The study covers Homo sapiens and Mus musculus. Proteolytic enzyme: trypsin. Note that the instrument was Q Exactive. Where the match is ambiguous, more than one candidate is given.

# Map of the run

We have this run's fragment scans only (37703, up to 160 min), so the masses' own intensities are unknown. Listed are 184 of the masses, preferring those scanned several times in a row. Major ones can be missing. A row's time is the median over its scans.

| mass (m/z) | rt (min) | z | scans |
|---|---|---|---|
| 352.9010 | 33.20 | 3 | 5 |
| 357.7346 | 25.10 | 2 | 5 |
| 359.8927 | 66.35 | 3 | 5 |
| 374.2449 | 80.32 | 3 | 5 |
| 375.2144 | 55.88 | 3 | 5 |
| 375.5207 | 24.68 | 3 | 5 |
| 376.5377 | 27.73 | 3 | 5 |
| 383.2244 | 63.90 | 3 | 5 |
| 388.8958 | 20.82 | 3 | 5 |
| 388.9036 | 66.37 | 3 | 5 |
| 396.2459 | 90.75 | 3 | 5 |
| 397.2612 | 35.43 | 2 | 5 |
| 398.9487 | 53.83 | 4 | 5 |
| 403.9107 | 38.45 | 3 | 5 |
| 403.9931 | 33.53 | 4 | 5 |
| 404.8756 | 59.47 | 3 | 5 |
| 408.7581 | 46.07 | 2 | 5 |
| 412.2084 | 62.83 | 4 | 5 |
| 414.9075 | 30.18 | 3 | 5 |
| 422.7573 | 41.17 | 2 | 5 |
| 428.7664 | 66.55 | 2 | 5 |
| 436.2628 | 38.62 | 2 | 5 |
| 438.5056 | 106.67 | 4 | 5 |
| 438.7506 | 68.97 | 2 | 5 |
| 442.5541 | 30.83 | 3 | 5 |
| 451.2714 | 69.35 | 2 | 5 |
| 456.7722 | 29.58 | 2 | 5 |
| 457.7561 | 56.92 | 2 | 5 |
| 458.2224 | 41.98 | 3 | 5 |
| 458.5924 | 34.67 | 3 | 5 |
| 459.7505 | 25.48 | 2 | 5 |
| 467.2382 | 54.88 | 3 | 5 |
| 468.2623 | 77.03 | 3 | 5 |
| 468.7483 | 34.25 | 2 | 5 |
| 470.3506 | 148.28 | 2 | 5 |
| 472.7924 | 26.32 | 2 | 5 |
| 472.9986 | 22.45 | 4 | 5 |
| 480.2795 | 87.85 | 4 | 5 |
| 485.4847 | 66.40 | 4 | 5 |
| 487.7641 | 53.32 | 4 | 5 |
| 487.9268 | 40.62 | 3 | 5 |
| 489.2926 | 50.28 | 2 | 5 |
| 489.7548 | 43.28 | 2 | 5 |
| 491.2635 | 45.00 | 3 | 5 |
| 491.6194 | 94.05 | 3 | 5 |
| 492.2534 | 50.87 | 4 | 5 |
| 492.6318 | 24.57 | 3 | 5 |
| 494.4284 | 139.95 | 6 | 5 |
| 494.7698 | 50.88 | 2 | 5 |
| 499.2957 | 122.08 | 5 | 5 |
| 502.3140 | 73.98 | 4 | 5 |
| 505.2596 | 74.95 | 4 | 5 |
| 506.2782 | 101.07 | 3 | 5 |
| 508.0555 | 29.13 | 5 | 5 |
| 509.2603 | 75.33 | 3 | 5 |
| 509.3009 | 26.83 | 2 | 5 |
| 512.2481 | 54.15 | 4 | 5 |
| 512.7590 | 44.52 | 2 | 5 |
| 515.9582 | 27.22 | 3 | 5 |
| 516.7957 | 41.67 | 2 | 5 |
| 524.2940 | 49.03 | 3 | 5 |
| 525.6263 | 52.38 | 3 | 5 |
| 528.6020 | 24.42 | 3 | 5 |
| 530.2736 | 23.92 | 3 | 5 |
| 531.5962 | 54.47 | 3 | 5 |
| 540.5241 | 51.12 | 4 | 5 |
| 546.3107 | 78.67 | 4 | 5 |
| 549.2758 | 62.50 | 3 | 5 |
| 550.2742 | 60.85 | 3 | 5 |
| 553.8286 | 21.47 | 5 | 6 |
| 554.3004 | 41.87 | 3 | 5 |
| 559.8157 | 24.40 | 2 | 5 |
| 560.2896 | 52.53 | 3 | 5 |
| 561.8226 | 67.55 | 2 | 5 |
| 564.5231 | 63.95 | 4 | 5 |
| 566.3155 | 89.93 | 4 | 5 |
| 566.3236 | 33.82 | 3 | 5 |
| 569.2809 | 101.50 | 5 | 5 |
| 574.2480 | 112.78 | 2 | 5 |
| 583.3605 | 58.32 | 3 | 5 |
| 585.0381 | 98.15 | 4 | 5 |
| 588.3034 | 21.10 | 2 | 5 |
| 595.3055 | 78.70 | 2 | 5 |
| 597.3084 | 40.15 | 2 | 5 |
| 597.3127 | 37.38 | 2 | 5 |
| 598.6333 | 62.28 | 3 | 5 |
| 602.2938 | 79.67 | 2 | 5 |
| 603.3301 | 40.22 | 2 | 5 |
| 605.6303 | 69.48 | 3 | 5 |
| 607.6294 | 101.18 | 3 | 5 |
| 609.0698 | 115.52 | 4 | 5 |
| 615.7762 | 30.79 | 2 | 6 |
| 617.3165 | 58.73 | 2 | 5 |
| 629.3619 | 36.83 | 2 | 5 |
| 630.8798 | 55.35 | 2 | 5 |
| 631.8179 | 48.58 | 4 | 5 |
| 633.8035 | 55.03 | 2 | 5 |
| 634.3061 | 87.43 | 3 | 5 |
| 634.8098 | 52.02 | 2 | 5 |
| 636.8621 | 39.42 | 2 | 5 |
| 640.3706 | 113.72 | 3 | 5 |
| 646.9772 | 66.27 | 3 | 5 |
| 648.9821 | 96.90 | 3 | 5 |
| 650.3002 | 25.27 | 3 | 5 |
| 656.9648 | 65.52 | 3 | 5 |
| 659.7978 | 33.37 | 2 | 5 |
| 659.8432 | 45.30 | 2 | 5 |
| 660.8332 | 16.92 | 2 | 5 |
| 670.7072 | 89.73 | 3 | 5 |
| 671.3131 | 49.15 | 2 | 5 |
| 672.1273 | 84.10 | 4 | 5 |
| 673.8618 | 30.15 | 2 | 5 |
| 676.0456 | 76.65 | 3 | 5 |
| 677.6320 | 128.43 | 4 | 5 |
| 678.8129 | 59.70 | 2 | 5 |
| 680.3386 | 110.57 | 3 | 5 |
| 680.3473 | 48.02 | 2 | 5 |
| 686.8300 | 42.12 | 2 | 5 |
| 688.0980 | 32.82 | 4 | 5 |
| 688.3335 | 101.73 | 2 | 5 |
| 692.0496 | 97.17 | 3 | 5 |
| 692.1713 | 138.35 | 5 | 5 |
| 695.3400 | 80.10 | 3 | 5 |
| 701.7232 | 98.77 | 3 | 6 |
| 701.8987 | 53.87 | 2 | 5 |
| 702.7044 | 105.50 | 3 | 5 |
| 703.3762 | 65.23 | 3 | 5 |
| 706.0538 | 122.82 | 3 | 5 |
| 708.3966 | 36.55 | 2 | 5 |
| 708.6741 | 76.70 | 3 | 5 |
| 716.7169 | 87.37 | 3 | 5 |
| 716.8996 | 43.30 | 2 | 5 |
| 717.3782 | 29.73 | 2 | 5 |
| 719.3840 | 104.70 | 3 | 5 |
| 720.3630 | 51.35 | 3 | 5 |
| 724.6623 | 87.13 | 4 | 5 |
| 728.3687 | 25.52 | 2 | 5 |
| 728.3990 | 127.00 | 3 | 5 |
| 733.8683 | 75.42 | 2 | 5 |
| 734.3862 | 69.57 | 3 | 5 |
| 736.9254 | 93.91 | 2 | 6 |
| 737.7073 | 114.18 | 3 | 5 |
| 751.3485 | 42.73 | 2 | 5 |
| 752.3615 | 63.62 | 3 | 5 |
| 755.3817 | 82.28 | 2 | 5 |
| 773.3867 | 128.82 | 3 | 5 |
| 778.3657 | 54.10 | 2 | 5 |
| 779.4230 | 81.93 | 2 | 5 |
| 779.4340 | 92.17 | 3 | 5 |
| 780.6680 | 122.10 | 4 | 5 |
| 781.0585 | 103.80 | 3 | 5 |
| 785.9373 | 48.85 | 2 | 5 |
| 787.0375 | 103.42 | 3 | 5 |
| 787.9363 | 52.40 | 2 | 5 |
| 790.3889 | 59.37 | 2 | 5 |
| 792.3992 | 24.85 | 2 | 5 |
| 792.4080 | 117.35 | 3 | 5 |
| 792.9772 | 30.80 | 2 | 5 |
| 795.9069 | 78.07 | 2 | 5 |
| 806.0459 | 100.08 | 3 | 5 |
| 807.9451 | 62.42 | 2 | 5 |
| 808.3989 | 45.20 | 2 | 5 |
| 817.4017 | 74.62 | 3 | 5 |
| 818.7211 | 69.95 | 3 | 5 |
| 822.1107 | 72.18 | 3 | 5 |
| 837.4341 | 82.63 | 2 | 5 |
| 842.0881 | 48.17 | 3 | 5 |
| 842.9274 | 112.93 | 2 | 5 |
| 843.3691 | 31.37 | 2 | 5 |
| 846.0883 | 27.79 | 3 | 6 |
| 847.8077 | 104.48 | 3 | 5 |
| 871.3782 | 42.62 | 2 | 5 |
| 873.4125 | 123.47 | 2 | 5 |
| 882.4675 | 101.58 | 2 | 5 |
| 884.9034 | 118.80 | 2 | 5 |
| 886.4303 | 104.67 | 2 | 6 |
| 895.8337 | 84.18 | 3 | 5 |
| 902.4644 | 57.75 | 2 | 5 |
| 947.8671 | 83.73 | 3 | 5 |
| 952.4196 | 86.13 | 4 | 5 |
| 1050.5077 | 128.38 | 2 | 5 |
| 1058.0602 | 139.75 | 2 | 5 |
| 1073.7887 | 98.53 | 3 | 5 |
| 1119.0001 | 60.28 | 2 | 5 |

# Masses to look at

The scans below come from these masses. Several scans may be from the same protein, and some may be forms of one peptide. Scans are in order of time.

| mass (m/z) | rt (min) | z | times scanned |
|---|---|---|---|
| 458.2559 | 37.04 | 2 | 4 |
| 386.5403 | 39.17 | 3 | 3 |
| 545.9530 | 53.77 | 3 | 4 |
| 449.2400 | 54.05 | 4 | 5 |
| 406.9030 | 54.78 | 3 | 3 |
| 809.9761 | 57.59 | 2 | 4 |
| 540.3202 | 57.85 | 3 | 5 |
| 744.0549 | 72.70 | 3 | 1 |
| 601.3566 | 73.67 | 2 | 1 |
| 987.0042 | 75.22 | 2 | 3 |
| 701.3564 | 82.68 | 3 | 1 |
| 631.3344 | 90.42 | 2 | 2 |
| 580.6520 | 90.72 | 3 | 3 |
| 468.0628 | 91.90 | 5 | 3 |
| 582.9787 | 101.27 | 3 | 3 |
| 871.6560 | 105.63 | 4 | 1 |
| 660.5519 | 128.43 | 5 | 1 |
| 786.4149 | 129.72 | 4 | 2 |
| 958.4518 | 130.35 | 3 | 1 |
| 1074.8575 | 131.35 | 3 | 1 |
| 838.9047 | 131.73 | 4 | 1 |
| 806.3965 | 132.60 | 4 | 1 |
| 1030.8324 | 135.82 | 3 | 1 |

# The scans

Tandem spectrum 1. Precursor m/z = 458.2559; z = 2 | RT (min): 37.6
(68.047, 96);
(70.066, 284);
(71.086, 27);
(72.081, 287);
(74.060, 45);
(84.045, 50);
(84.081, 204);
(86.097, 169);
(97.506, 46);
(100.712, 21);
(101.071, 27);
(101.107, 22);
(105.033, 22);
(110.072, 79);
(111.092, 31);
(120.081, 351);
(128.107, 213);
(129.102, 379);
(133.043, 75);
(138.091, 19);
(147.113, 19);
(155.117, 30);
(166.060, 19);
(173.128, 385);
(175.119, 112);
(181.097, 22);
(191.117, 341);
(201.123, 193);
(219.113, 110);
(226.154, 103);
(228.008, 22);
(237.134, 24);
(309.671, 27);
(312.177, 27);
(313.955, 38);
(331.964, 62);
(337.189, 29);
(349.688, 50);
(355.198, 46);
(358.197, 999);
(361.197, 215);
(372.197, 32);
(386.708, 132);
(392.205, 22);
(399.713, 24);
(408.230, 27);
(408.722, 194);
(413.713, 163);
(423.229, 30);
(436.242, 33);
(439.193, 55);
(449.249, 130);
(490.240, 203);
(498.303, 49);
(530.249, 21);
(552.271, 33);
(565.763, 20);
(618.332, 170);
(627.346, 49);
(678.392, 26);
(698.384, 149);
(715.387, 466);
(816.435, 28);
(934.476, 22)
Peaks accounted for:
175.119 → y1
361.197 → y2
490.240 → y3
618.332 → y4
309.671 → y4++
715.387 → y5
358.197 → y5++
816.435 → y6
408.722 → y6++
201.123 → b2
349.688 → y5-NH3++
399.713 → y6-H2O++
173.128 → a2
449.249 → precursor-H2O++
226.154 → int PK
337.189 → int PKE-H2O
355.198 → int PKE
70.066 → imm. P
72.081 → imm. V
74.060 → imm. T
84.045 → imm. E-H2O
84.081 → imm. K-NH3
101.107 → imm. K
Peptide call: VTPKEWR
Conf.: very strong, 99%
From: Cytochrome c oxidase subunit 7B, mitochondrial (COX7B, P24311)

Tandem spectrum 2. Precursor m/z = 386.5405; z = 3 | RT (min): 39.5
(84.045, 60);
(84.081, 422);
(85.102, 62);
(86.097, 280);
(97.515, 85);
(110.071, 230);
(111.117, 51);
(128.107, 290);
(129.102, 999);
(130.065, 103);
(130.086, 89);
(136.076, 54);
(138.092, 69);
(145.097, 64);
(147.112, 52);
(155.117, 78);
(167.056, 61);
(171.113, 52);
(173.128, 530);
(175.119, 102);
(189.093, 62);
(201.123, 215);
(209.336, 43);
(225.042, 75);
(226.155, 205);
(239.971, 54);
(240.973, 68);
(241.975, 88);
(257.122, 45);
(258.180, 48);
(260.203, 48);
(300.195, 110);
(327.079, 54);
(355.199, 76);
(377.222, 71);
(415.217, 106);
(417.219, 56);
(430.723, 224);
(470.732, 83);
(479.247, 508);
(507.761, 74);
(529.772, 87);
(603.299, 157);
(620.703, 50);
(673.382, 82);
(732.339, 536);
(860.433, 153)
Compared with scan 1, this peptide measures about 242.10 Da heavier. Shared peaks include that scan's b2. Shifted by that mass, divided by the ion's charge: scan 1's y1 to 417.219 (y3 here), y2 to 603.299 (y4 here), y3 to 732.339 (y5 here), y4 to 860.433 (y6 here), y4++ to 430.723 (y6++ here).
Peaks accounted for:
417.219 → y3
603.299 → y4
732.339 → y5
860.433 → y6
430.723 → y6++
479.247 → y7++
529.772 → y8++
201.123 → b2
470.732 → y7-NH3++
173.128 → a2
355.199 → int PKE
84.045 → imm. E-H2O
84.081 → imm. K-NH3
Peptide call: VTPKEWRNQ
Conf.: very strong, 99%
From: Cytochrome c oxidase subunit 7B, mitochondrial (COX7B, P24311)

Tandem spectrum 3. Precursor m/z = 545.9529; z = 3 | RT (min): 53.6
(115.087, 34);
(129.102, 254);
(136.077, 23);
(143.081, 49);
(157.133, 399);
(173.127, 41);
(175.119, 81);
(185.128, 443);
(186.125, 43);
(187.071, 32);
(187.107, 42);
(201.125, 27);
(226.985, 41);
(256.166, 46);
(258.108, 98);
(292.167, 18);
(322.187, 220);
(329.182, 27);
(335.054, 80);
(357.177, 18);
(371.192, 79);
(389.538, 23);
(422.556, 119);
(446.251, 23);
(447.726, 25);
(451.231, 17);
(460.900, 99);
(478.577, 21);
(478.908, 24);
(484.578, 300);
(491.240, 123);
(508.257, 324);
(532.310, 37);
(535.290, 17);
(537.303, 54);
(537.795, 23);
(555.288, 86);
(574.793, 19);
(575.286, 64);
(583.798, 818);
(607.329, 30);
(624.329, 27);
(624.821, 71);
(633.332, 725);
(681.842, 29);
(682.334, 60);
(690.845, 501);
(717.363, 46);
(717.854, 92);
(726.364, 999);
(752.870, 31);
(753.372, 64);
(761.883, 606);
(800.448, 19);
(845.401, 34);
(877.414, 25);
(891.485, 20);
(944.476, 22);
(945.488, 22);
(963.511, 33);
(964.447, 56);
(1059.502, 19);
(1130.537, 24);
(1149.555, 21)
Peaks accounted for:
175.119 → y1
322.187 → y2
451.231 → y3
607.329 → y4
447.726 → y7++
491.240 → y8++
555.288 → y9++
583.798 → y10++
633.332 → y11++
690.845 → y12++
460.900 → y12+++
726.364 → y13++
484.578 → y13+++
761.883 → y14++
508.257 → y14+++
185.128 → b2
256.166 → b3
371.192 → b4
877.414 → y7-NH3
964.447 → y8-NH3
1149.555 → y10-NH3
574.793 → y10-H2O++
575.286 → y10-NH3++
624.329 → y11-H2O++
624.821 → y11-NH3++
681.842 → y12-H2O++
682.334 → y12-NH3++
717.363 → y13-H2O++
717.854 → y13-NH3++
753.372 → y14-NH3++
157.133 → a2
115.087 → int AA-CO
143.081 → int AA
186.125 → int GK
187.071 → int AD
258.108 → int AAD
357.177 → int AADV
Peptide call: LAADVGKSGTEREFR
Conf.: very strong, 99%
From: ADP/ATP translocase 3 (SLC25A6, P12236)

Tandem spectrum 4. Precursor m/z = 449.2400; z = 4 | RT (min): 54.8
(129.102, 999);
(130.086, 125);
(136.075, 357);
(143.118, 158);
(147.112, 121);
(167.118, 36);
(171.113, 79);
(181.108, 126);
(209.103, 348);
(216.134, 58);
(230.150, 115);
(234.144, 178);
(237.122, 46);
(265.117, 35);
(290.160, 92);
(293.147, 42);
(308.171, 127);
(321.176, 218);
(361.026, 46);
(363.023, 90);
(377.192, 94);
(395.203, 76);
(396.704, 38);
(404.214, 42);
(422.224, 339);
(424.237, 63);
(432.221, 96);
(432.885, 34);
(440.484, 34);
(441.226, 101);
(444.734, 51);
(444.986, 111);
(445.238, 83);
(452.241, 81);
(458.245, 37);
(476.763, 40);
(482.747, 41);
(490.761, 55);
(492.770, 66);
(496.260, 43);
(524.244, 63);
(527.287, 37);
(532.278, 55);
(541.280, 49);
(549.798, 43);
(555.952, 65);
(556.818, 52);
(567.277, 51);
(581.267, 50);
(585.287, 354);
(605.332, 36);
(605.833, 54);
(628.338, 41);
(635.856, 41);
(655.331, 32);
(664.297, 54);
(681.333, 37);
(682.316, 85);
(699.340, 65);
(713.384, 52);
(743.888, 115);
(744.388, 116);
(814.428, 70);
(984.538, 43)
Peaks accounted for:
147.112 → y1
234.144 → y2
321.176 → y3
422.224 → y4
585.287 → y5
293.147 → y5++
713.384 → y6
814.428 → y7
984.538 → y9
492.770 → y9++
556.818 → y10++
635.856 → y12++
424.237 → y12+++
743.888 → y14++
496.260 → y14+++
209.103 → b2
308.171 → b3
395.203 → b4
524.244 → b5
581.267 → b6
682.316 → b7
441.226 → b9++
490.761 → b10++
541.280 → b11++
605.332 → b12++
458.245 → b13+++
129.102 → y1-H2O
130.086 → y1-NH3
216.134 → y2-H2O
404.214 → y4-H2O
567.277 → y5-H2O
290.160 → b3-H2O
377.192 → b4-H2O
664.297 → b7-H2O
396.704 → b8-H2O++
432.221 → b9-H2O++
532.278 → b11-H2O++
181.108 → a2
444.734 → precursor-H2O++++
444.986 → precursor-NH3++++
143.118 → int AV-CO
171.113 → int AV
230.150 → int TK
237.122 → int YT-CO
265.117 → int YT
136.075 → imm. Y
445.238 → precursor-NH3++++ iso1
744.388 → y14++ iso1
Peptide call: HAVSEGTKAVTKYTSSK
Conf.: very strong, 99%
From: Histone H2B type 1-C/E/F/G/I (H2BC4, P62807) (or a close relative)

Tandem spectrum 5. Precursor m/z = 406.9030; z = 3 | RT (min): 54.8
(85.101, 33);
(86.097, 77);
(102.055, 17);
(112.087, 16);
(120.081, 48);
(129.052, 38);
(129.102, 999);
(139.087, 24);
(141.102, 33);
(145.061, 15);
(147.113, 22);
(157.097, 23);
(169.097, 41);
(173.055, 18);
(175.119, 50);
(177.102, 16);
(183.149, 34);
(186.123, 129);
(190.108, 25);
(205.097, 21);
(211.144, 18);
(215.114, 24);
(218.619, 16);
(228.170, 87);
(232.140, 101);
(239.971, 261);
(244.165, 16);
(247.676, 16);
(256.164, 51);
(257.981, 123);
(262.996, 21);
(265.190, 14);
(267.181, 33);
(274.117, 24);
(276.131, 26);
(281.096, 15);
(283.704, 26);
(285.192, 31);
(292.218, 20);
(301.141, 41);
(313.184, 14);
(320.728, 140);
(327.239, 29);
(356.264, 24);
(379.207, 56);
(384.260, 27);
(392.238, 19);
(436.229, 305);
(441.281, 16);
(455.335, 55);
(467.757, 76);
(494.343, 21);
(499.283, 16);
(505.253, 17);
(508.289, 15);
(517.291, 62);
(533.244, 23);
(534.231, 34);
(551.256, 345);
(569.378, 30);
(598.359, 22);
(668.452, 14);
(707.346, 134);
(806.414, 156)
Peaks accounted for:
175.119 → y1
232.140 → y2
379.207 → y3
190.108 → y3++
436.229 → y4
218.619 → y4++
551.256 → y5
276.131 → y5++
707.346 → y7
806.414 → y8
467.757 → y9++
517.291 → y10++
186.123 → b2
285.192 → b3
569.378 → b6
392.238 → b8++
215.114 → y2-NH3
534.231 → y5-NH3
169.097 → b2-NH3
267.181 → b3-H2O
494.343 → b5-H2O
247.676 → b5-H2O++
129.102 → int VG-CO
145.061 → int N(deam)G-CO
157.097 → int VG
173.055 → int N(deam)G
177.102 → int GF-CO
205.097 → int GF
228.170 → int KV
256.164 → int VGV
327.239 → int VKV
356.264 → int KVK
384.260 → int VKVG
455.335 → int KVKV
112.087 → imm. R-NH3
120.081 → imm. F
Peptide call: GKVKVGVN(deam)GFGR
Conf.: very strong, 99%
From: Glyceraldehyde-3-phosphate dehydrogenase (GAPDH, P04406)

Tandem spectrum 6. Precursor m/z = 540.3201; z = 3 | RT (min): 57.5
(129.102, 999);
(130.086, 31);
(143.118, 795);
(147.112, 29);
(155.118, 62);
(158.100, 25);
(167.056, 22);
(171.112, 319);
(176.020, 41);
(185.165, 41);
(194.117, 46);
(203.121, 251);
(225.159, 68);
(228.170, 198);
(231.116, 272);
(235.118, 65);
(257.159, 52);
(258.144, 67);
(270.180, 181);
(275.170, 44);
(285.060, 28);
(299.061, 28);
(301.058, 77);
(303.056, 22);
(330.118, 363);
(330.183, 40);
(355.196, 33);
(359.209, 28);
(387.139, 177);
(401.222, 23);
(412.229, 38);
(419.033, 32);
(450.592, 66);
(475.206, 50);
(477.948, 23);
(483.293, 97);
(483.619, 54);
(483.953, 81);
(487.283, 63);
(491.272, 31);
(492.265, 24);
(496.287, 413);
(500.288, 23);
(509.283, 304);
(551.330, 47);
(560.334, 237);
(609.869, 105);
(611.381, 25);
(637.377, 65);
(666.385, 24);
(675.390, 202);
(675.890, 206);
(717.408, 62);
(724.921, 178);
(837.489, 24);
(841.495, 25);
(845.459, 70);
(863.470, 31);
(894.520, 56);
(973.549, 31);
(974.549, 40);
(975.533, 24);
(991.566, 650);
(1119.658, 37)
Peaks accounted for:
147.112 → y1
275.170 → y2
412.229 → y3
509.283 → y4
637.377 → y5
837.489 → y7
894.520 → y8
991.566 → y9
496.287 → y9++
1119.658 → y10
560.334 → y10++
609.869 → y11++
675.390 → y12++
450.592 → y12+++
724.921 → y13++
483.619 → y13+++
171.112 → b2
270.180 → b3
401.222 → b4
500.288 → b5
129.102 → y1-H2O
130.086 → y1-NH3
257.159 → y2-H2O
258.144 → y2-NH3
491.272 → y4-H2O
973.549 → y9-H2O
487.283 → y9-H2O++
551.330 → y10-H2O++
666.385 → y12-H2O++
143.118 → a2
203.121 → int VM-CO
228.170 → int VK
231.116 → int VM
235.118 → int PH
330.183 → int VMV
355.196 → int PGSI
359.209 → int MVK
483.293 → int PGSIK
483.953 → y13+++ iso1
675.890 → y12++ iso1
Peptide call: GLVMVKPGSIKPHQK
Conf.: very strong, 99%
From: Elongation factor Tu, mitochondrial (TUFM, P49411)

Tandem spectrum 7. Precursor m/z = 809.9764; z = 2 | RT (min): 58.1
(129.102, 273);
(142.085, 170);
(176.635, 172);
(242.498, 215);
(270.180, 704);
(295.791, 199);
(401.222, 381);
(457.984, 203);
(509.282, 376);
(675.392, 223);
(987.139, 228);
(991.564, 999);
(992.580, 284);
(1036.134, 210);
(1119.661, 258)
The same neutral mass as scan 6, at another charge. Recurring here: that scan's b3, b4, y4, y9, y10 and y12++.
Peaks accounted for:
509.282 → y4
991.564 → y9
1119.661 → y10
675.392 → y12++
270.180 → b3
401.222 → b4
129.102 → y1-H2O
Peptide call: GLVMVKPGSIKPHQK
Conf.: strong, 90%
From: Elongation factor Tu, mitochondrial (TUFM, P49411)

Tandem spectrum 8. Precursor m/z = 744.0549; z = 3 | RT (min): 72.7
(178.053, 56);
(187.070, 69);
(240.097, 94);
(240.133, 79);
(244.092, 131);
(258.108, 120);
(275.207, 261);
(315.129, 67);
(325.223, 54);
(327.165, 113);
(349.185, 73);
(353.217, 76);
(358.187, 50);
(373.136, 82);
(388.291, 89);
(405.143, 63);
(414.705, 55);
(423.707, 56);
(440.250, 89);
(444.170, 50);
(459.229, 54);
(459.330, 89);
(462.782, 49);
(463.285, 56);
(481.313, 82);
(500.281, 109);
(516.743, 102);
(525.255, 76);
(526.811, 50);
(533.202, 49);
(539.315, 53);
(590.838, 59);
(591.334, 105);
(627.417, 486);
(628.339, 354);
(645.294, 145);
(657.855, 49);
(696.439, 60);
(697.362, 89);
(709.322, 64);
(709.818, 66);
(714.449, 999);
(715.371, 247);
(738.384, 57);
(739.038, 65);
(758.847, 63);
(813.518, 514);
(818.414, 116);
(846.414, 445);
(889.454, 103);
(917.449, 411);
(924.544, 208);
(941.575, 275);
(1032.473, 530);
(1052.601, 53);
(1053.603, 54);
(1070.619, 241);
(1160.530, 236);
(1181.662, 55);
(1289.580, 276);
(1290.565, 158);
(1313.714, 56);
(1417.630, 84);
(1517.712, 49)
Peaks accounted for:
275.207 → y2
388.291 → y3
459.330 → y4
627.417 → y6
714.449 → y7
813.518 → y8
941.575 → y9
1070.619 → y10
1313.714 → y12
500.281 → b4
628.339 → b5
715.371 → b6
358.187 → b6++
846.414 → b7
423.707 → b7++
917.449 → b8
459.229 → b8++
1032.473 → b9
516.743 → b9++
1160.530 → b10
1289.580 → b11
645.294 → b11++
1417.630 → b12
709.322 → b12++
758.847 → b13++
696.439 → y7-H2O
924.544 → y9-NH3
462.782 → y9-NH3++
1052.601 → y10-H2O
1053.603 → y10-NH3
526.811 → y10-H2O++
1181.662 → y11-NH3
590.838 → y11-H2O++
591.334 → y11-NH3++
697.362 → b6-H2O
349.185 → b6-H2O++
414.705 → b7-H2O++
818.414 → a7
889.454 → a8
738.384 → precursor-NH3+++
187.070 → int AD
240.097 → int QE-H2O
240.133 → int PAA
244.092 → int DQ
258.108 → int QE
315.129 → int ADQ
327.165 → int SPAA
353.217 → int PAAI
373.136 → int DQE
405.143 → int SMAD
444.170 → int ADQE
481.313 → int PAAIK
463.285 → y9-NH3++ iso1
709.818 → b12++ iso1
Peptide call: TRELQSMADQEQVSPAAIKK
Conf.: very strong, 99%
From: Pyrroline-5-carboxylate reductase 1, mitochondrial (PYCR1, P32322)

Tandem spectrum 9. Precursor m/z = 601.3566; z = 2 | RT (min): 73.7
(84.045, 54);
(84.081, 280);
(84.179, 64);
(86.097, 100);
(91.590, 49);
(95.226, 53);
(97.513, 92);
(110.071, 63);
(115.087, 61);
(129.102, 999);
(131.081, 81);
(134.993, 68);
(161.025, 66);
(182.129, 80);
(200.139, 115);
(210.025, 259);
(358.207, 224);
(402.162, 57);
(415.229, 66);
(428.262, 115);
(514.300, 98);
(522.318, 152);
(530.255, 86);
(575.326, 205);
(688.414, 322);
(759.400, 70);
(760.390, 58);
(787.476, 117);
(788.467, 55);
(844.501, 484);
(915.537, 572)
Peaks accounted for:
428.262 → y4
575.326 → y5
688.414 → y6
787.476 → y7
844.501 → y8
915.537 → y9
522.318 → y10++
358.207 → b4
415.229 → b5
514.300 → b6
131.081 → a2
200.139 → int AK
84.081 → imm. K-NH3
86.097 → imm. L/I
Peptide call: SAKAGVIFPVGR
Conf.: very strong, 99%
From: Core histone macro-H2A.1 (MACROH2A1, O75367)

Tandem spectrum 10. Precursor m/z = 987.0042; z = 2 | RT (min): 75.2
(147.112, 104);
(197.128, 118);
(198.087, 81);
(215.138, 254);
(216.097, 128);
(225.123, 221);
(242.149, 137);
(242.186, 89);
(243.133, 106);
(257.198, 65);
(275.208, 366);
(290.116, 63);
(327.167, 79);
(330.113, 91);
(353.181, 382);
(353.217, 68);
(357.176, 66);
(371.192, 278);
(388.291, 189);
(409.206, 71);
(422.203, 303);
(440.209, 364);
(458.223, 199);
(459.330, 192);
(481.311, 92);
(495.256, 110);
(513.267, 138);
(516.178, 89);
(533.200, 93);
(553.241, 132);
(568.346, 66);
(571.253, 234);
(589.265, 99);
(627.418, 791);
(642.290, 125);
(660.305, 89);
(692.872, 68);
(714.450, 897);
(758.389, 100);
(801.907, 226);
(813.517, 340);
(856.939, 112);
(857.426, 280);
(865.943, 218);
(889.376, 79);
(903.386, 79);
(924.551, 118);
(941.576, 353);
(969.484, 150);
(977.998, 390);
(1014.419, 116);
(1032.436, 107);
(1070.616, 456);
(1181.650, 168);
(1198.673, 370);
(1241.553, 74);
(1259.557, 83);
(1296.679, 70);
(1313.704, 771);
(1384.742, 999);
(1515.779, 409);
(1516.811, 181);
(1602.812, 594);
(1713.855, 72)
Relative to scan 8, this peptide measures about 257.15 Da lighter. Recurring here: that scan's y3, y4, y6, y7, y8, y9, y10 and y12. Moved by the same mass: scan 8's b4 to 243.133 (b2 here), b5 to 371.192 (b3 here), b6 to 458.223 (b4 here), b7 to 589.265 (b5 here), b8 to 660.305 (b6 here).
Peaks accounted for:
147.112 → y1
275.208 → y2
388.291 → y3
459.330 → y4
627.418 → y6
714.450 → y7
813.517 → y8
941.576 → y9
1070.616 → y10
1198.673 → y11
1313.704 → y12
1384.742 → y13
692.872 → y13++
1515.779 → y14
758.389 → y14++
1602.812 → y15
801.907 → y15++
865.943 → y16++
243.133 → b2
371.192 → b3
458.223 → b4
589.265 → b5
660.305 → b6
903.386 → b8
1032.436 → b9
1259.557 → b11
257.198 → y2-H2O
924.551 → y9-NH3
1181.650 → y11-NH3
1296.679 → y12-NH3
1713.855 → y16-NH3
856.939 → y16-H2O++
857.426 → y16-NH3++
225.123 → b2-H2O
353.181 → b3-H2O
440.209 → b4-H2O
571.253 → b5-H2O
642.290 → b6-H2O
1014.419 → b9-H2O
1241.553 → b11-H2O
215.138 → a2
977.998 → precursor-H2O++
198.087 → int QS-H2O
216.097 → int QS
242.149 → int LQ
242.186 → int IK
290.116 → int SMA
327.167 → int SPAA
353.217 → int PAAI
357.176 → int EQV
481.311 → int PAAIK
Peptide call: ELQSMADQEQVSPAAIKK
Conf.: very strong, 99%
From: Pyrroline-5-carboxylate reductase 1, mitochondrial (PYCR1, P32322)

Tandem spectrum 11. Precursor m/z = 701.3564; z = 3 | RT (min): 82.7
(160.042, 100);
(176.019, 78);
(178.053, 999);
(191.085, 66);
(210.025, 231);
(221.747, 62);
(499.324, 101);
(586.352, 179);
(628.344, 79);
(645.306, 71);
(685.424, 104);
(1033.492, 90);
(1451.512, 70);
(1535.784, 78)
Against scan 8, this peptide measures about 128.10 Da lighter. Shared peaks include that scan's b5 and b11++. Moved by the same mass: scan 8's y6 to 499.324 (y5 here), y7 to 586.352 (y6 here), y8 to 685.424 (y7 here).
Peaks accounted for:
499.324 → y5
586.352 → y6
685.424 → y7
628.344 → b5
645.306 → b11++
Peptide call: TRELQSMADQEQVSPAAIK
Conf.: strong, 90%
From: Pyrroline-5-carboxylate reductase 1, mitochondrial (PYCR1, P32322)

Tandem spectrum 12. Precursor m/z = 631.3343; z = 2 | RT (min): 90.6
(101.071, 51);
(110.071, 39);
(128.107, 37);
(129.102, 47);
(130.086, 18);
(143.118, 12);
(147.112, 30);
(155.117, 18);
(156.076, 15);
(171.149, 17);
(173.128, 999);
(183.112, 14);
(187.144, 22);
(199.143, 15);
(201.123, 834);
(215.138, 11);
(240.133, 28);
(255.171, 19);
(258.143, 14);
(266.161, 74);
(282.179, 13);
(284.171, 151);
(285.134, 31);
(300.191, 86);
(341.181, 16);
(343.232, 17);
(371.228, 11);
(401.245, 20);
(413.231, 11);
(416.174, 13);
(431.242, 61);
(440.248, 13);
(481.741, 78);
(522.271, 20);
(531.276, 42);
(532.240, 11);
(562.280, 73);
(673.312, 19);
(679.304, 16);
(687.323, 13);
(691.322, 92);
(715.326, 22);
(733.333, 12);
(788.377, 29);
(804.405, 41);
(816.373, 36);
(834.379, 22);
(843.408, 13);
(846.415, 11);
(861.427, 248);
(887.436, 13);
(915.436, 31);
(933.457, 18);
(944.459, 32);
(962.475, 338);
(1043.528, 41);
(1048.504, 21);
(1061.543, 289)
Peaks accounted for:
147.112 → y1
284.171 → y2
431.242 → y3
562.280 → y4
691.322 → y5
804.405 → y6
861.427 → y7
962.475 → y8
481.741 → y8++
1061.543 → y9
531.276 → y9++
201.123 → b2
300.191 → b3
129.102 → y1-H2O
130.086 → y1-NH3
266.161 → y2-H2O
413.231 → y3-H2O
673.312 → y5-H2O
944.459 → y8-H2O
1043.528 → y9-H2O
522.271 → y9-H2O++
183.112 → b2-H2O
282.179 → b3-H2O
440.248 → b5-H2O
173.128 → a2
171.149 → int VV-CO
199.143 → int VV
240.133 → int VTG-H2O
258.143 → int VTG
285.134 → int FH
371.228 → int VTGI
416.174 → int MFH
110.071 → imm. H
Peptide call: TVVTGIEMFHK
Conf.: very strong, 99%
From: Elongation factor Tu, mitochondrial (TUFM, P49411)

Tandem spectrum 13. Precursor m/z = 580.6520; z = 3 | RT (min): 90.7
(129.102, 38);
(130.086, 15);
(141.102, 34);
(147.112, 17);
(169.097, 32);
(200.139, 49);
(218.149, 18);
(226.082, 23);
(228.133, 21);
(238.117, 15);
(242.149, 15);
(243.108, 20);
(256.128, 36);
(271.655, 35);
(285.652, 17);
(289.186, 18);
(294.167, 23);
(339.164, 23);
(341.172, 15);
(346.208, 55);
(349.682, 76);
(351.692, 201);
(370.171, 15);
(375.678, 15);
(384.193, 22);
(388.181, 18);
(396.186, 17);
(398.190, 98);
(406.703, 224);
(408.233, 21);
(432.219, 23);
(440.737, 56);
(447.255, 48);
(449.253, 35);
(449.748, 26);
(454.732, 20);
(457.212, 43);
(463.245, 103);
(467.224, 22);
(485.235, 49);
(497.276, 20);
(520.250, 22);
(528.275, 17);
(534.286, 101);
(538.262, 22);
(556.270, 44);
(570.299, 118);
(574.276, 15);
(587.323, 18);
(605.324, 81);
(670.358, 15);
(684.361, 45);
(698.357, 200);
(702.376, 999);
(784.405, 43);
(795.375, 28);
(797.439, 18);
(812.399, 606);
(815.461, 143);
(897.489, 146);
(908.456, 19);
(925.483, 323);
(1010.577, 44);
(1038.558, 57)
Peaks accounted for:
147.112 → y1
218.149 → y2
289.186 → y3
346.208 → y4
447.255 → y5
534.286 → y6
605.324 → y7
702.376 → y8
351.692 → y8++
815.461 → y9
408.233 → y9++
457.212 → b5
570.299 → b6
285.652 → b6++
698.357 → b7
349.682 → b7++
812.399 → b8
406.703 → b8++
925.483 → b9
463.245 → b9++
1038.558 → b10
129.102 → y1-H2O
130.086 → y1-NH3
200.139 → y2-H2O
684.361 → y8-H2O
341.172 → b7-NH3++
795.375 → b8-NH3
398.190 → b8-NH3++
908.456 → b9-NH3
454.732 → b9-NH3++
670.358 → a7
784.405 → a8
897.489 → a9
1010.577 → a10
141.102 → int PA-CO
169.097 → int PA
228.133 → int NI
238.117 → int PAS-H2O
242.149 → int LQ
243.108 → int QN
256.128 → int PAS
485.235 → int PASTGA
Peptide call: DGRGALQNIIPASTGAAK
Conf.: very strong, 99%
From: Glyceraldehyde-3-phosphate dehydrogenase (GAPDH, P04406)

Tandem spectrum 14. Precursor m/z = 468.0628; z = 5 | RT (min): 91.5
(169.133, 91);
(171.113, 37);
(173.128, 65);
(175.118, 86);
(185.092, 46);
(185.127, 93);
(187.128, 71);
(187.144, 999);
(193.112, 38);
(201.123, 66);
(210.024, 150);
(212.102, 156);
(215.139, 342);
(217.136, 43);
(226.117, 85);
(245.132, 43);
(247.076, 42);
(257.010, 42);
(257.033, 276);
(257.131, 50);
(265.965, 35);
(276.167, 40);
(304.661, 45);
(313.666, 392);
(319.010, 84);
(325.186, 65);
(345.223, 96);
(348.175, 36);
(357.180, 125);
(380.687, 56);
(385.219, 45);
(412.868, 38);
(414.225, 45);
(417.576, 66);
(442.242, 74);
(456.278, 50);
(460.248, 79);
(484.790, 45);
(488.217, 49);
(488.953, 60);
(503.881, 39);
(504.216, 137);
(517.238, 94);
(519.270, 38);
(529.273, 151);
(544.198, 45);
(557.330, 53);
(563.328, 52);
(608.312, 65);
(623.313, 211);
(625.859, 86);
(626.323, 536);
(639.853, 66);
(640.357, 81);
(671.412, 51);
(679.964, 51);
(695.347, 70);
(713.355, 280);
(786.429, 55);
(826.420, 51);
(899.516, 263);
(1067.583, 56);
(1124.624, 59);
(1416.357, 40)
Peaks accounted for:
385.219 → y3
193.112 → y3++
442.242 → y4
529.273 → y5
626.323 → y6
313.666 → y6++
713.355 → y7
357.180 → y7++
215.139 → b2
557.330 → b10++
608.312 → y6-H2O
304.661 → y6-H2O++
695.347 → y7-H2O
348.175 → y7-H2O++
519.270 → y11-H2O++
187.144 → a2
173.128 → int LS-CO
185.092 → int SP
185.127 → int AL
201.123 → int LS
226.117 → int PAG
456.278 → int LDKV
Peptide call: TILDKVKLDSPAGTALSPSGHTK
Conf.: strong, 90%
From: Pyrroline-5-carboxylate reductase 1, mitochondrial (PYCR1, P32322)

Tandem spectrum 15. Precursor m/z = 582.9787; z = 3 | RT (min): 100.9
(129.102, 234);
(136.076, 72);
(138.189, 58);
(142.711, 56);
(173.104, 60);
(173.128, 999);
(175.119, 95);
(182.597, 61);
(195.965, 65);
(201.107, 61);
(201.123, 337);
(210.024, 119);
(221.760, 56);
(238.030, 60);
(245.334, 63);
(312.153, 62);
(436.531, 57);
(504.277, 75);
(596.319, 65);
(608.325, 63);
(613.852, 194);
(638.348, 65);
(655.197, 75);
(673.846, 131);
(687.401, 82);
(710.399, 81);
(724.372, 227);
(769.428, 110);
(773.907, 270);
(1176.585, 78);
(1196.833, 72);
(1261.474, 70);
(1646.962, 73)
Against scan 12, the neutral mass is about 485.26 Da heavier. Shared peaks include scan 12's b2. Shifted by that mass, divided by the ion's charge: scan 12's y2 to 769.428 (y6 here), y5 to 1176.585 (y9 here), y8++ to 724.372 (y12++ here), y9++ to 773.907 (y13++ here).
Peaks accounted for:
175.119 → y1
504.277 → y4
769.428 → y6
1176.585 → y9
673.846 → y11++
724.372 → y12++
773.907 → y13++
201.123 → b2
173.128 → a2
Peptide call: TVVTGIEMFHKSLER
Conf.: very strong, 99%
From: Elongation factor Tu, mitochondrial (TUFM, P49411)

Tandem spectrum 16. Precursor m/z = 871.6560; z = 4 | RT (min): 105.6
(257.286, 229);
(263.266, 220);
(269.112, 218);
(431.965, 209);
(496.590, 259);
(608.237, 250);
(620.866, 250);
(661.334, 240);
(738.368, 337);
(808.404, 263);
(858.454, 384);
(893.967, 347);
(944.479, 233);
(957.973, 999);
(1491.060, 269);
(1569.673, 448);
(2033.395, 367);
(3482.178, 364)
Peaks accounted for:
738.368 → y6
1569.673 → y13
496.590 → b13+++
808.404 → b14++
957.973 → b17++
Peptide call: QRVAQAFREGENTQVAEPEAC(cam)DQMYESLAR
Conf.: weak, 60%
Next best: none of these (weak, 40%)
From: Ubiquinol-cytochrome c reductase complex assembly factor 2 (UQCC2, Q9BRT2), if the peptide is right

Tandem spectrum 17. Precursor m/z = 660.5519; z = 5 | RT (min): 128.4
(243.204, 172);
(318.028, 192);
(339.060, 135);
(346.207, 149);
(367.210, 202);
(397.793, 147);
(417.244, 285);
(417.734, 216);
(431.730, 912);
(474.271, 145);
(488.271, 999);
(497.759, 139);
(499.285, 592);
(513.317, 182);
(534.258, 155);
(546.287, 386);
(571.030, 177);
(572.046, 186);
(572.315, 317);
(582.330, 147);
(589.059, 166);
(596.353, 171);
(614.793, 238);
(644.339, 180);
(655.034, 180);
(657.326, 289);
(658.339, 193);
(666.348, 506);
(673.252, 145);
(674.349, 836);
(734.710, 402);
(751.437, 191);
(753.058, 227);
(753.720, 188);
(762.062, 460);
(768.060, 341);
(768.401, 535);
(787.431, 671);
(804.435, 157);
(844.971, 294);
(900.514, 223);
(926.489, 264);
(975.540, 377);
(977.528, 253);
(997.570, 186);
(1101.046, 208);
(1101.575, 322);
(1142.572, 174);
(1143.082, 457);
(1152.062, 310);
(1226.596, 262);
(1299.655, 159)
Peaks accounted for:
346.207 → y3
417.244 → y4
546.287 → y5
674.349 → y6
787.431 → y7
900.514 → y8
997.570 → y9
499.285 → y9++
596.353 → b5
367.210 → b6++
431.730 → b7++
975.540 → b8
488.271 → b8++
572.315 → b10++
666.348 → b17+++
1101.046 → b19++
768.060 → b20+++
657.326 → y6-NH3
1142.572 → b20-H2O++
1143.082 → b20-NH3++
768.401 → b20+++ iso1
Peptide call: RTPLQHELPAWSERPPTFGTPLLQEAQAK
Conf.: very strong, 99%
From: 5'-nucleotidase domain-containing protein 3 (NT5DC3, Q86UY8)

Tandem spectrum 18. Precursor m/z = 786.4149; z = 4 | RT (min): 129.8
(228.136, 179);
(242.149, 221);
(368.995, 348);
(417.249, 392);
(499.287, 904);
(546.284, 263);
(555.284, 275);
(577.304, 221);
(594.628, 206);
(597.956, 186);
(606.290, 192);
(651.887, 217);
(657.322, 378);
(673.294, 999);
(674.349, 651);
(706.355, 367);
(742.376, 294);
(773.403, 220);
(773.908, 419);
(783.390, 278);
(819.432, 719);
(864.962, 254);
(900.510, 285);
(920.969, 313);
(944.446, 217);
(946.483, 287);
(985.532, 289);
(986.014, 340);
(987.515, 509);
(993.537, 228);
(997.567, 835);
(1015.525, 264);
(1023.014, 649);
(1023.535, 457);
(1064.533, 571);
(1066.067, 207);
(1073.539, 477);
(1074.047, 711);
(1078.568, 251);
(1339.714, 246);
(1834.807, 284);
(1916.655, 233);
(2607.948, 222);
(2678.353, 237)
Relative to scan 17, the neutral mass is about 156.09 Da lighter. The peaks in common include scan 17's y4, y5, y6, y8, y9 and y9++. Shifted by that mass, divided by the ion's charge: that scan's b8 to 819.432 (b7 here), b19++ to 1023.014 (b18++ here).
Peaks accounted for:
417.249 → y4
546.284 → y5
674.349 → y6
900.510 → y8
997.567 → y9
499.287 → y9++
985.532 → y18++
1078.568 → y19++
577.304 → b5
706.355 → b6
819.432 → b7
987.515 → b9
773.403 → b13++
920.969 → b16++
1023.014 → b18++
1073.539 → b19++
657.322 → y6-NH3
1064.533 → b19-H2O++
242.149 → int LQ
1074.047 → b19++ iso1
Peptide call: TPLQHELPAWSERPPTFGTPLLQEAQAK
Conf.: strong, 90%
From: 5'-nucleotidase domain-containing protein 3 (NT5DC3, Q86UY8)

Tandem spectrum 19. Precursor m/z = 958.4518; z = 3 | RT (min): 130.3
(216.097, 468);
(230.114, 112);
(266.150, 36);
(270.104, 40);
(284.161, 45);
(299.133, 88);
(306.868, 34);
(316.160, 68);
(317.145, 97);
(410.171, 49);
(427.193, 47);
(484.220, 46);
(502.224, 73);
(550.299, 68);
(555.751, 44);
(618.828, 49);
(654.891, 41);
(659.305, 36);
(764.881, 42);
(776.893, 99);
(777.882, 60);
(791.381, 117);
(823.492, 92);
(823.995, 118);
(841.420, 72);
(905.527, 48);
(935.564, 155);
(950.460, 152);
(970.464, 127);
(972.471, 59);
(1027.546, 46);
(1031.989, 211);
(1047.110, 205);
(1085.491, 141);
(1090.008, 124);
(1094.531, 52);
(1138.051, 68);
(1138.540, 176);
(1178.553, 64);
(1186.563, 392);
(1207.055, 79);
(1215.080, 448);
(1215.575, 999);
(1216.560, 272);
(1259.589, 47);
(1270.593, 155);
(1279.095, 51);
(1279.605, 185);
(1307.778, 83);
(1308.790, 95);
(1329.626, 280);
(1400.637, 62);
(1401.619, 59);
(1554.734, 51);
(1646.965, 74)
Peaks accounted for:
550.299 → y4
841.420 → y6
970.464 → y7
1085.491 → y8
1400.637 → y11
950.460 → y15++
1031.989 → y16++
1138.051 → y18++
1186.563 → y19++
1215.080 → y20++
1279.095 → y21++
1329.626 → y22++
216.097 → b2
317.145 → b3
502.224 → b5
1270.593 → y21-NH3++
299.133 → b3-H2O
427.193 → b4-H2O
484.220 → b5-H2O
230.114 → int QT
1215.575 → y20++ iso1
Peptide call: SQTQGPPDYPRFVESVDEYQFVER
Conf.: very strong, 99%
From: Large ribosomal subunit protein mL49 (MRPL49, Q13405)

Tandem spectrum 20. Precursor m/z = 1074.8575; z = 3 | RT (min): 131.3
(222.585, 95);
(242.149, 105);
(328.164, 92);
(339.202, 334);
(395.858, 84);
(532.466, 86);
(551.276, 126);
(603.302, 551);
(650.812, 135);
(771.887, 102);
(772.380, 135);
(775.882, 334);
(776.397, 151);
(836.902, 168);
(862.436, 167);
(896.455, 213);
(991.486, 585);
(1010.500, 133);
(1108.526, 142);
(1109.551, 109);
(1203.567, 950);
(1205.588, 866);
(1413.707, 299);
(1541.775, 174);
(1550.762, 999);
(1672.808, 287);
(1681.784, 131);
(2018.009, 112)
Peaks accounted for:
896.455 → y7
1108.526 → y9
1205.588 → y10
603.302 → y10++
1550.762 → y13
775.882 → y13++
1681.784 → y14
1010.500 → y17++
862.436 → b8
991.486 → b9
1203.567 → b11
650.812 → b12++
1413.707 → b13
1541.775 → b14
1672.808 → b15
836.902 → b15++
2018.009 → b18
242.149 → int LQ
339.202 → int PLQ
Peptide call: RYLGDASVEPDPLQMPTFPPDYGFPERK
Conf.: strong, 90%
From: NADH dehydrogenase [ubiquinone] 1 beta subcomplex subunit 7 (NDUFB7, P17568)

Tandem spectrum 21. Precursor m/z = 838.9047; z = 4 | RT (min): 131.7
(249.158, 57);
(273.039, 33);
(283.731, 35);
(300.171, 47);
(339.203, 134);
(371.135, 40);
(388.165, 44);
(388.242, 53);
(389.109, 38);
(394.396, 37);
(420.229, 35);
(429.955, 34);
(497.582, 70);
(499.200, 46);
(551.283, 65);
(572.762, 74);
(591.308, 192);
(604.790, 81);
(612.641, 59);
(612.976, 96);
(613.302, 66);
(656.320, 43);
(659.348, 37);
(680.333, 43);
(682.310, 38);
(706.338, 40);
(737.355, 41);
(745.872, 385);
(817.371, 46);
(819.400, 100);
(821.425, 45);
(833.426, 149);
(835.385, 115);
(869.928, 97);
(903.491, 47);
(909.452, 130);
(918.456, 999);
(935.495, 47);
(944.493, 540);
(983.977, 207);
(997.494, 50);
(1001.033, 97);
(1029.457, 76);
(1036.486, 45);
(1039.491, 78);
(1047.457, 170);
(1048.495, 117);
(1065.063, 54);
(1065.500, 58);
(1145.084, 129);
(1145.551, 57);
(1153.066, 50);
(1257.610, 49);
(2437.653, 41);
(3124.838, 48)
Peaks accounted for:
591.308 → y9++
745.872 → y12++
497.582 → y12+++
819.400 → y13++
869.928 → y14++
918.456 → y15++
612.641 → y15+++
983.977 → y16++
656.320 → y16+++
1153.066 → y19++
706.338 → b7
835.385 → b8
1047.457 → b10
1257.610 → b12
944.493 → y7-NH3
737.355 → y12-NH3++
909.452 → y15-H2O++
1039.491 → y17-NH3++
817.371 → b8-H2O
1029.457 → b10-H2O
249.158 → a2
339.203 → int PLQ
551.283 → int PDPLQ
612.976 → y15+++ iso1
Peptide call: YLGDASVEPDPLQMPTFPPDYGFPERKER via the M+1 peak
Conf.: strong, 85%
Next best: none of these (very weak, 15%)
From: NADH dehydrogenase [ubiquinone] 1 beta subcomplex subunit 7 (NDUFB7, P17568)

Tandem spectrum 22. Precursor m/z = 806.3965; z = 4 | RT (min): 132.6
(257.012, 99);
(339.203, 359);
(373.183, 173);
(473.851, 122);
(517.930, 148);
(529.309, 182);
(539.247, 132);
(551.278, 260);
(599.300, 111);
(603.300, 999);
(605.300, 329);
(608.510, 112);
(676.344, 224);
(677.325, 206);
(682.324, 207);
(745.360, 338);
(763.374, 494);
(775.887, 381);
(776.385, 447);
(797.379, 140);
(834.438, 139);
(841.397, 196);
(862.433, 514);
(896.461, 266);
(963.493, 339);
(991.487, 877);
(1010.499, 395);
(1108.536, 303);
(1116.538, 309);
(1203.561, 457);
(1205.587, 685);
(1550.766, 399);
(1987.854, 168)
The same neutral mass as scan 20, in a different charge state. The peaks in common include that scan's b11, y7, y9, y10, y10++, y13, y13++ and y17++.
Peaks accounted for:
529.309 → y4
896.461 → y7
1108.536 → y9
1205.587 → y10
603.300 → y10++
1550.766 → y13
775.887 → y13++
841.397 → y14++
1010.499 → y17++
1116.538 → y19++
605.300 → b5
676.344 → b6
763.374 → b7
862.433 → b8
991.487 → b9
1203.561 → b11
745.360 → b7-H2O
373.183 → b7-H2O++
963.493 → a9
339.203 → int PLQ
551.278 → int PDPLQ
682.324 → int PDPLQM
776.385 → y13++ iso1
Peptide call: RYLGDASVEPDPLQMPTFPPDYGFPERK
Conf.: strong, 90%
From: NADH dehydrogenase [ubiquinone] 1 beta subcomplex subunit 7 (NDUFB7, P17568)

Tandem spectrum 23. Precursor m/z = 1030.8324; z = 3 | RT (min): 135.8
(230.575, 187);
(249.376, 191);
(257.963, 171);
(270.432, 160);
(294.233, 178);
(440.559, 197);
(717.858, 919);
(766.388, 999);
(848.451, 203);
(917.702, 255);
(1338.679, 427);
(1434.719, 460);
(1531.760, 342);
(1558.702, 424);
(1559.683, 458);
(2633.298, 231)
Peaks accounted for:
1434.719 → y12
717.858 → y12++
1531.760 → y13
766.388 → y13++
1558.702 → b15
Peptide call: SASAPQEKLSSEVEDPPPYLMMDELLGR via the M+1 peak
Conf.: weak, 60%
Next best: none of these (weak, 40%)
From: Mitochondrial tRNA methylthiotransferase CDK5RAP1 (CDK5RAP1, Q96SZ6), if the peptide is right

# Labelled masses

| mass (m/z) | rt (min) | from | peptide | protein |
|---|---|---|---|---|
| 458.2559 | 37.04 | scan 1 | VTPKEWR | COX7B |
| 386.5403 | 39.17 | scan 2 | VTPKEWRNQ | COX7B |
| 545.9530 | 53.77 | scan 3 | LAADVGKSGTEREFR | SLC25A6 |
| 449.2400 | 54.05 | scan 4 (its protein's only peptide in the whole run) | HAVSEGTKAVTKYTSSK | H2BC4 (or a close relative) (rests on one peptide) |
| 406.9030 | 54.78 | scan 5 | GKVKVGVN(deam)GFGR | GAPDH |
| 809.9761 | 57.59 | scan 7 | GLVMVKPGSIKPHQK | TUFM |
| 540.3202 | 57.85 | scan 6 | GLVMVKPGSIKPHQK | TUFM |
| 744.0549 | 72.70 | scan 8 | TRELQSMADQEQVSPAAIKK | PYCR1 |
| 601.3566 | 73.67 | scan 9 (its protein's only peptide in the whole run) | SAKAGVIFPVGR | MACROH2A1 (rests on one peptide) |
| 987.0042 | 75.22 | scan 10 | ELQSMADQEQVSPAAIKK | PYCR1 |
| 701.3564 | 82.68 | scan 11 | TRELQSMADQEQVSPAAIK | PYCR1 |
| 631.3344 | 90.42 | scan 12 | TVVTGIEMFHK | TUFM |
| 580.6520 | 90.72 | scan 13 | DGRGALQNIIPASTGAAK | GAPDH |
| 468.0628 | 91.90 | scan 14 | TILDKVKLDSPAGTALSPSGHTK | PYCR1 |
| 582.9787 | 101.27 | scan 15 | TVVTGIEMFHKSLER | TUFM |
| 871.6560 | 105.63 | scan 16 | QRVAQAFREGENTQVAEPEAC(cam)DQMYESLAR (uncertain) | UQCC2, if the peptide is right |
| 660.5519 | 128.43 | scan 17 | RTPLQHELPAWSERPPTFGTPLLQEAQAK | NT5DC3 |
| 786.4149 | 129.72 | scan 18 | TPLQHELPAWSERPPTFGTPLLQEAQAK | NT5DC3 |
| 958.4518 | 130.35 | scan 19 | SQTQGPPDYPRFVESVDEYQFVER | MRPL49 |
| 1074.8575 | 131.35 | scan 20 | RYLGDASVEPDPLQMPTFPPDYGFPERK | NDUFB7 |
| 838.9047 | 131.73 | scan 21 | YLGDASVEPDPLQMPTFPPDYGFPERKER via the M+1 peak | NDUFB7 |
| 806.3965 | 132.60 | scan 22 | RYLGDASVEPDPLQMPTFPPDYGFPERK | NDUFB7 |
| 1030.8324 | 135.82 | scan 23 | SASAPQEKLSSEVEDPPPYLMMDELLGR via the M+1 peak (uncertain) | CDK5RAP1, if the peptide is right |

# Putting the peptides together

- Scans 1 and 2: 2 peptides of Cytochrome c oxidase subunit 7B, mitochondrial (COX7B, P24311). These scans cover residues 72-80 of its 80 residues.
- Scans 5 and 13: 2 peptides of Glyceraldehyde-3-phosphate dehydrogenase (GAPDH, P04406). These scans cover residues 2-13 and 198-215 of its 335 residues.
- Scans 6, 7, 12 and 15: 3 peptides of Elongation factor Tu, mitochondrial (TUFM, P49411). These scans cover residues 304-318 and 340-354 of its 455 residues.
- Scans 8, 10, 11 and 14: 4 peptides of Pyrroline-5-carboxylate reductase 1, mitochondrial (PYCR1, P32322). These scans cover residues 265-307 of its 319 residues.
- Scans 17 and 18: 2 peptides of 5'-nucleotidase domain-containing protein 3 (NT5DC3, Q86UY8). These scans cover residues 520-548 of its 548 residues.
- Scans 20, 21 and 22: 2 peptides of NADH dehydrogenase [ubiquinone] 1 beta subcomplex subunit 7 (NDUFB7, P17568). These scans cover residues 8-37 of its 137 residues.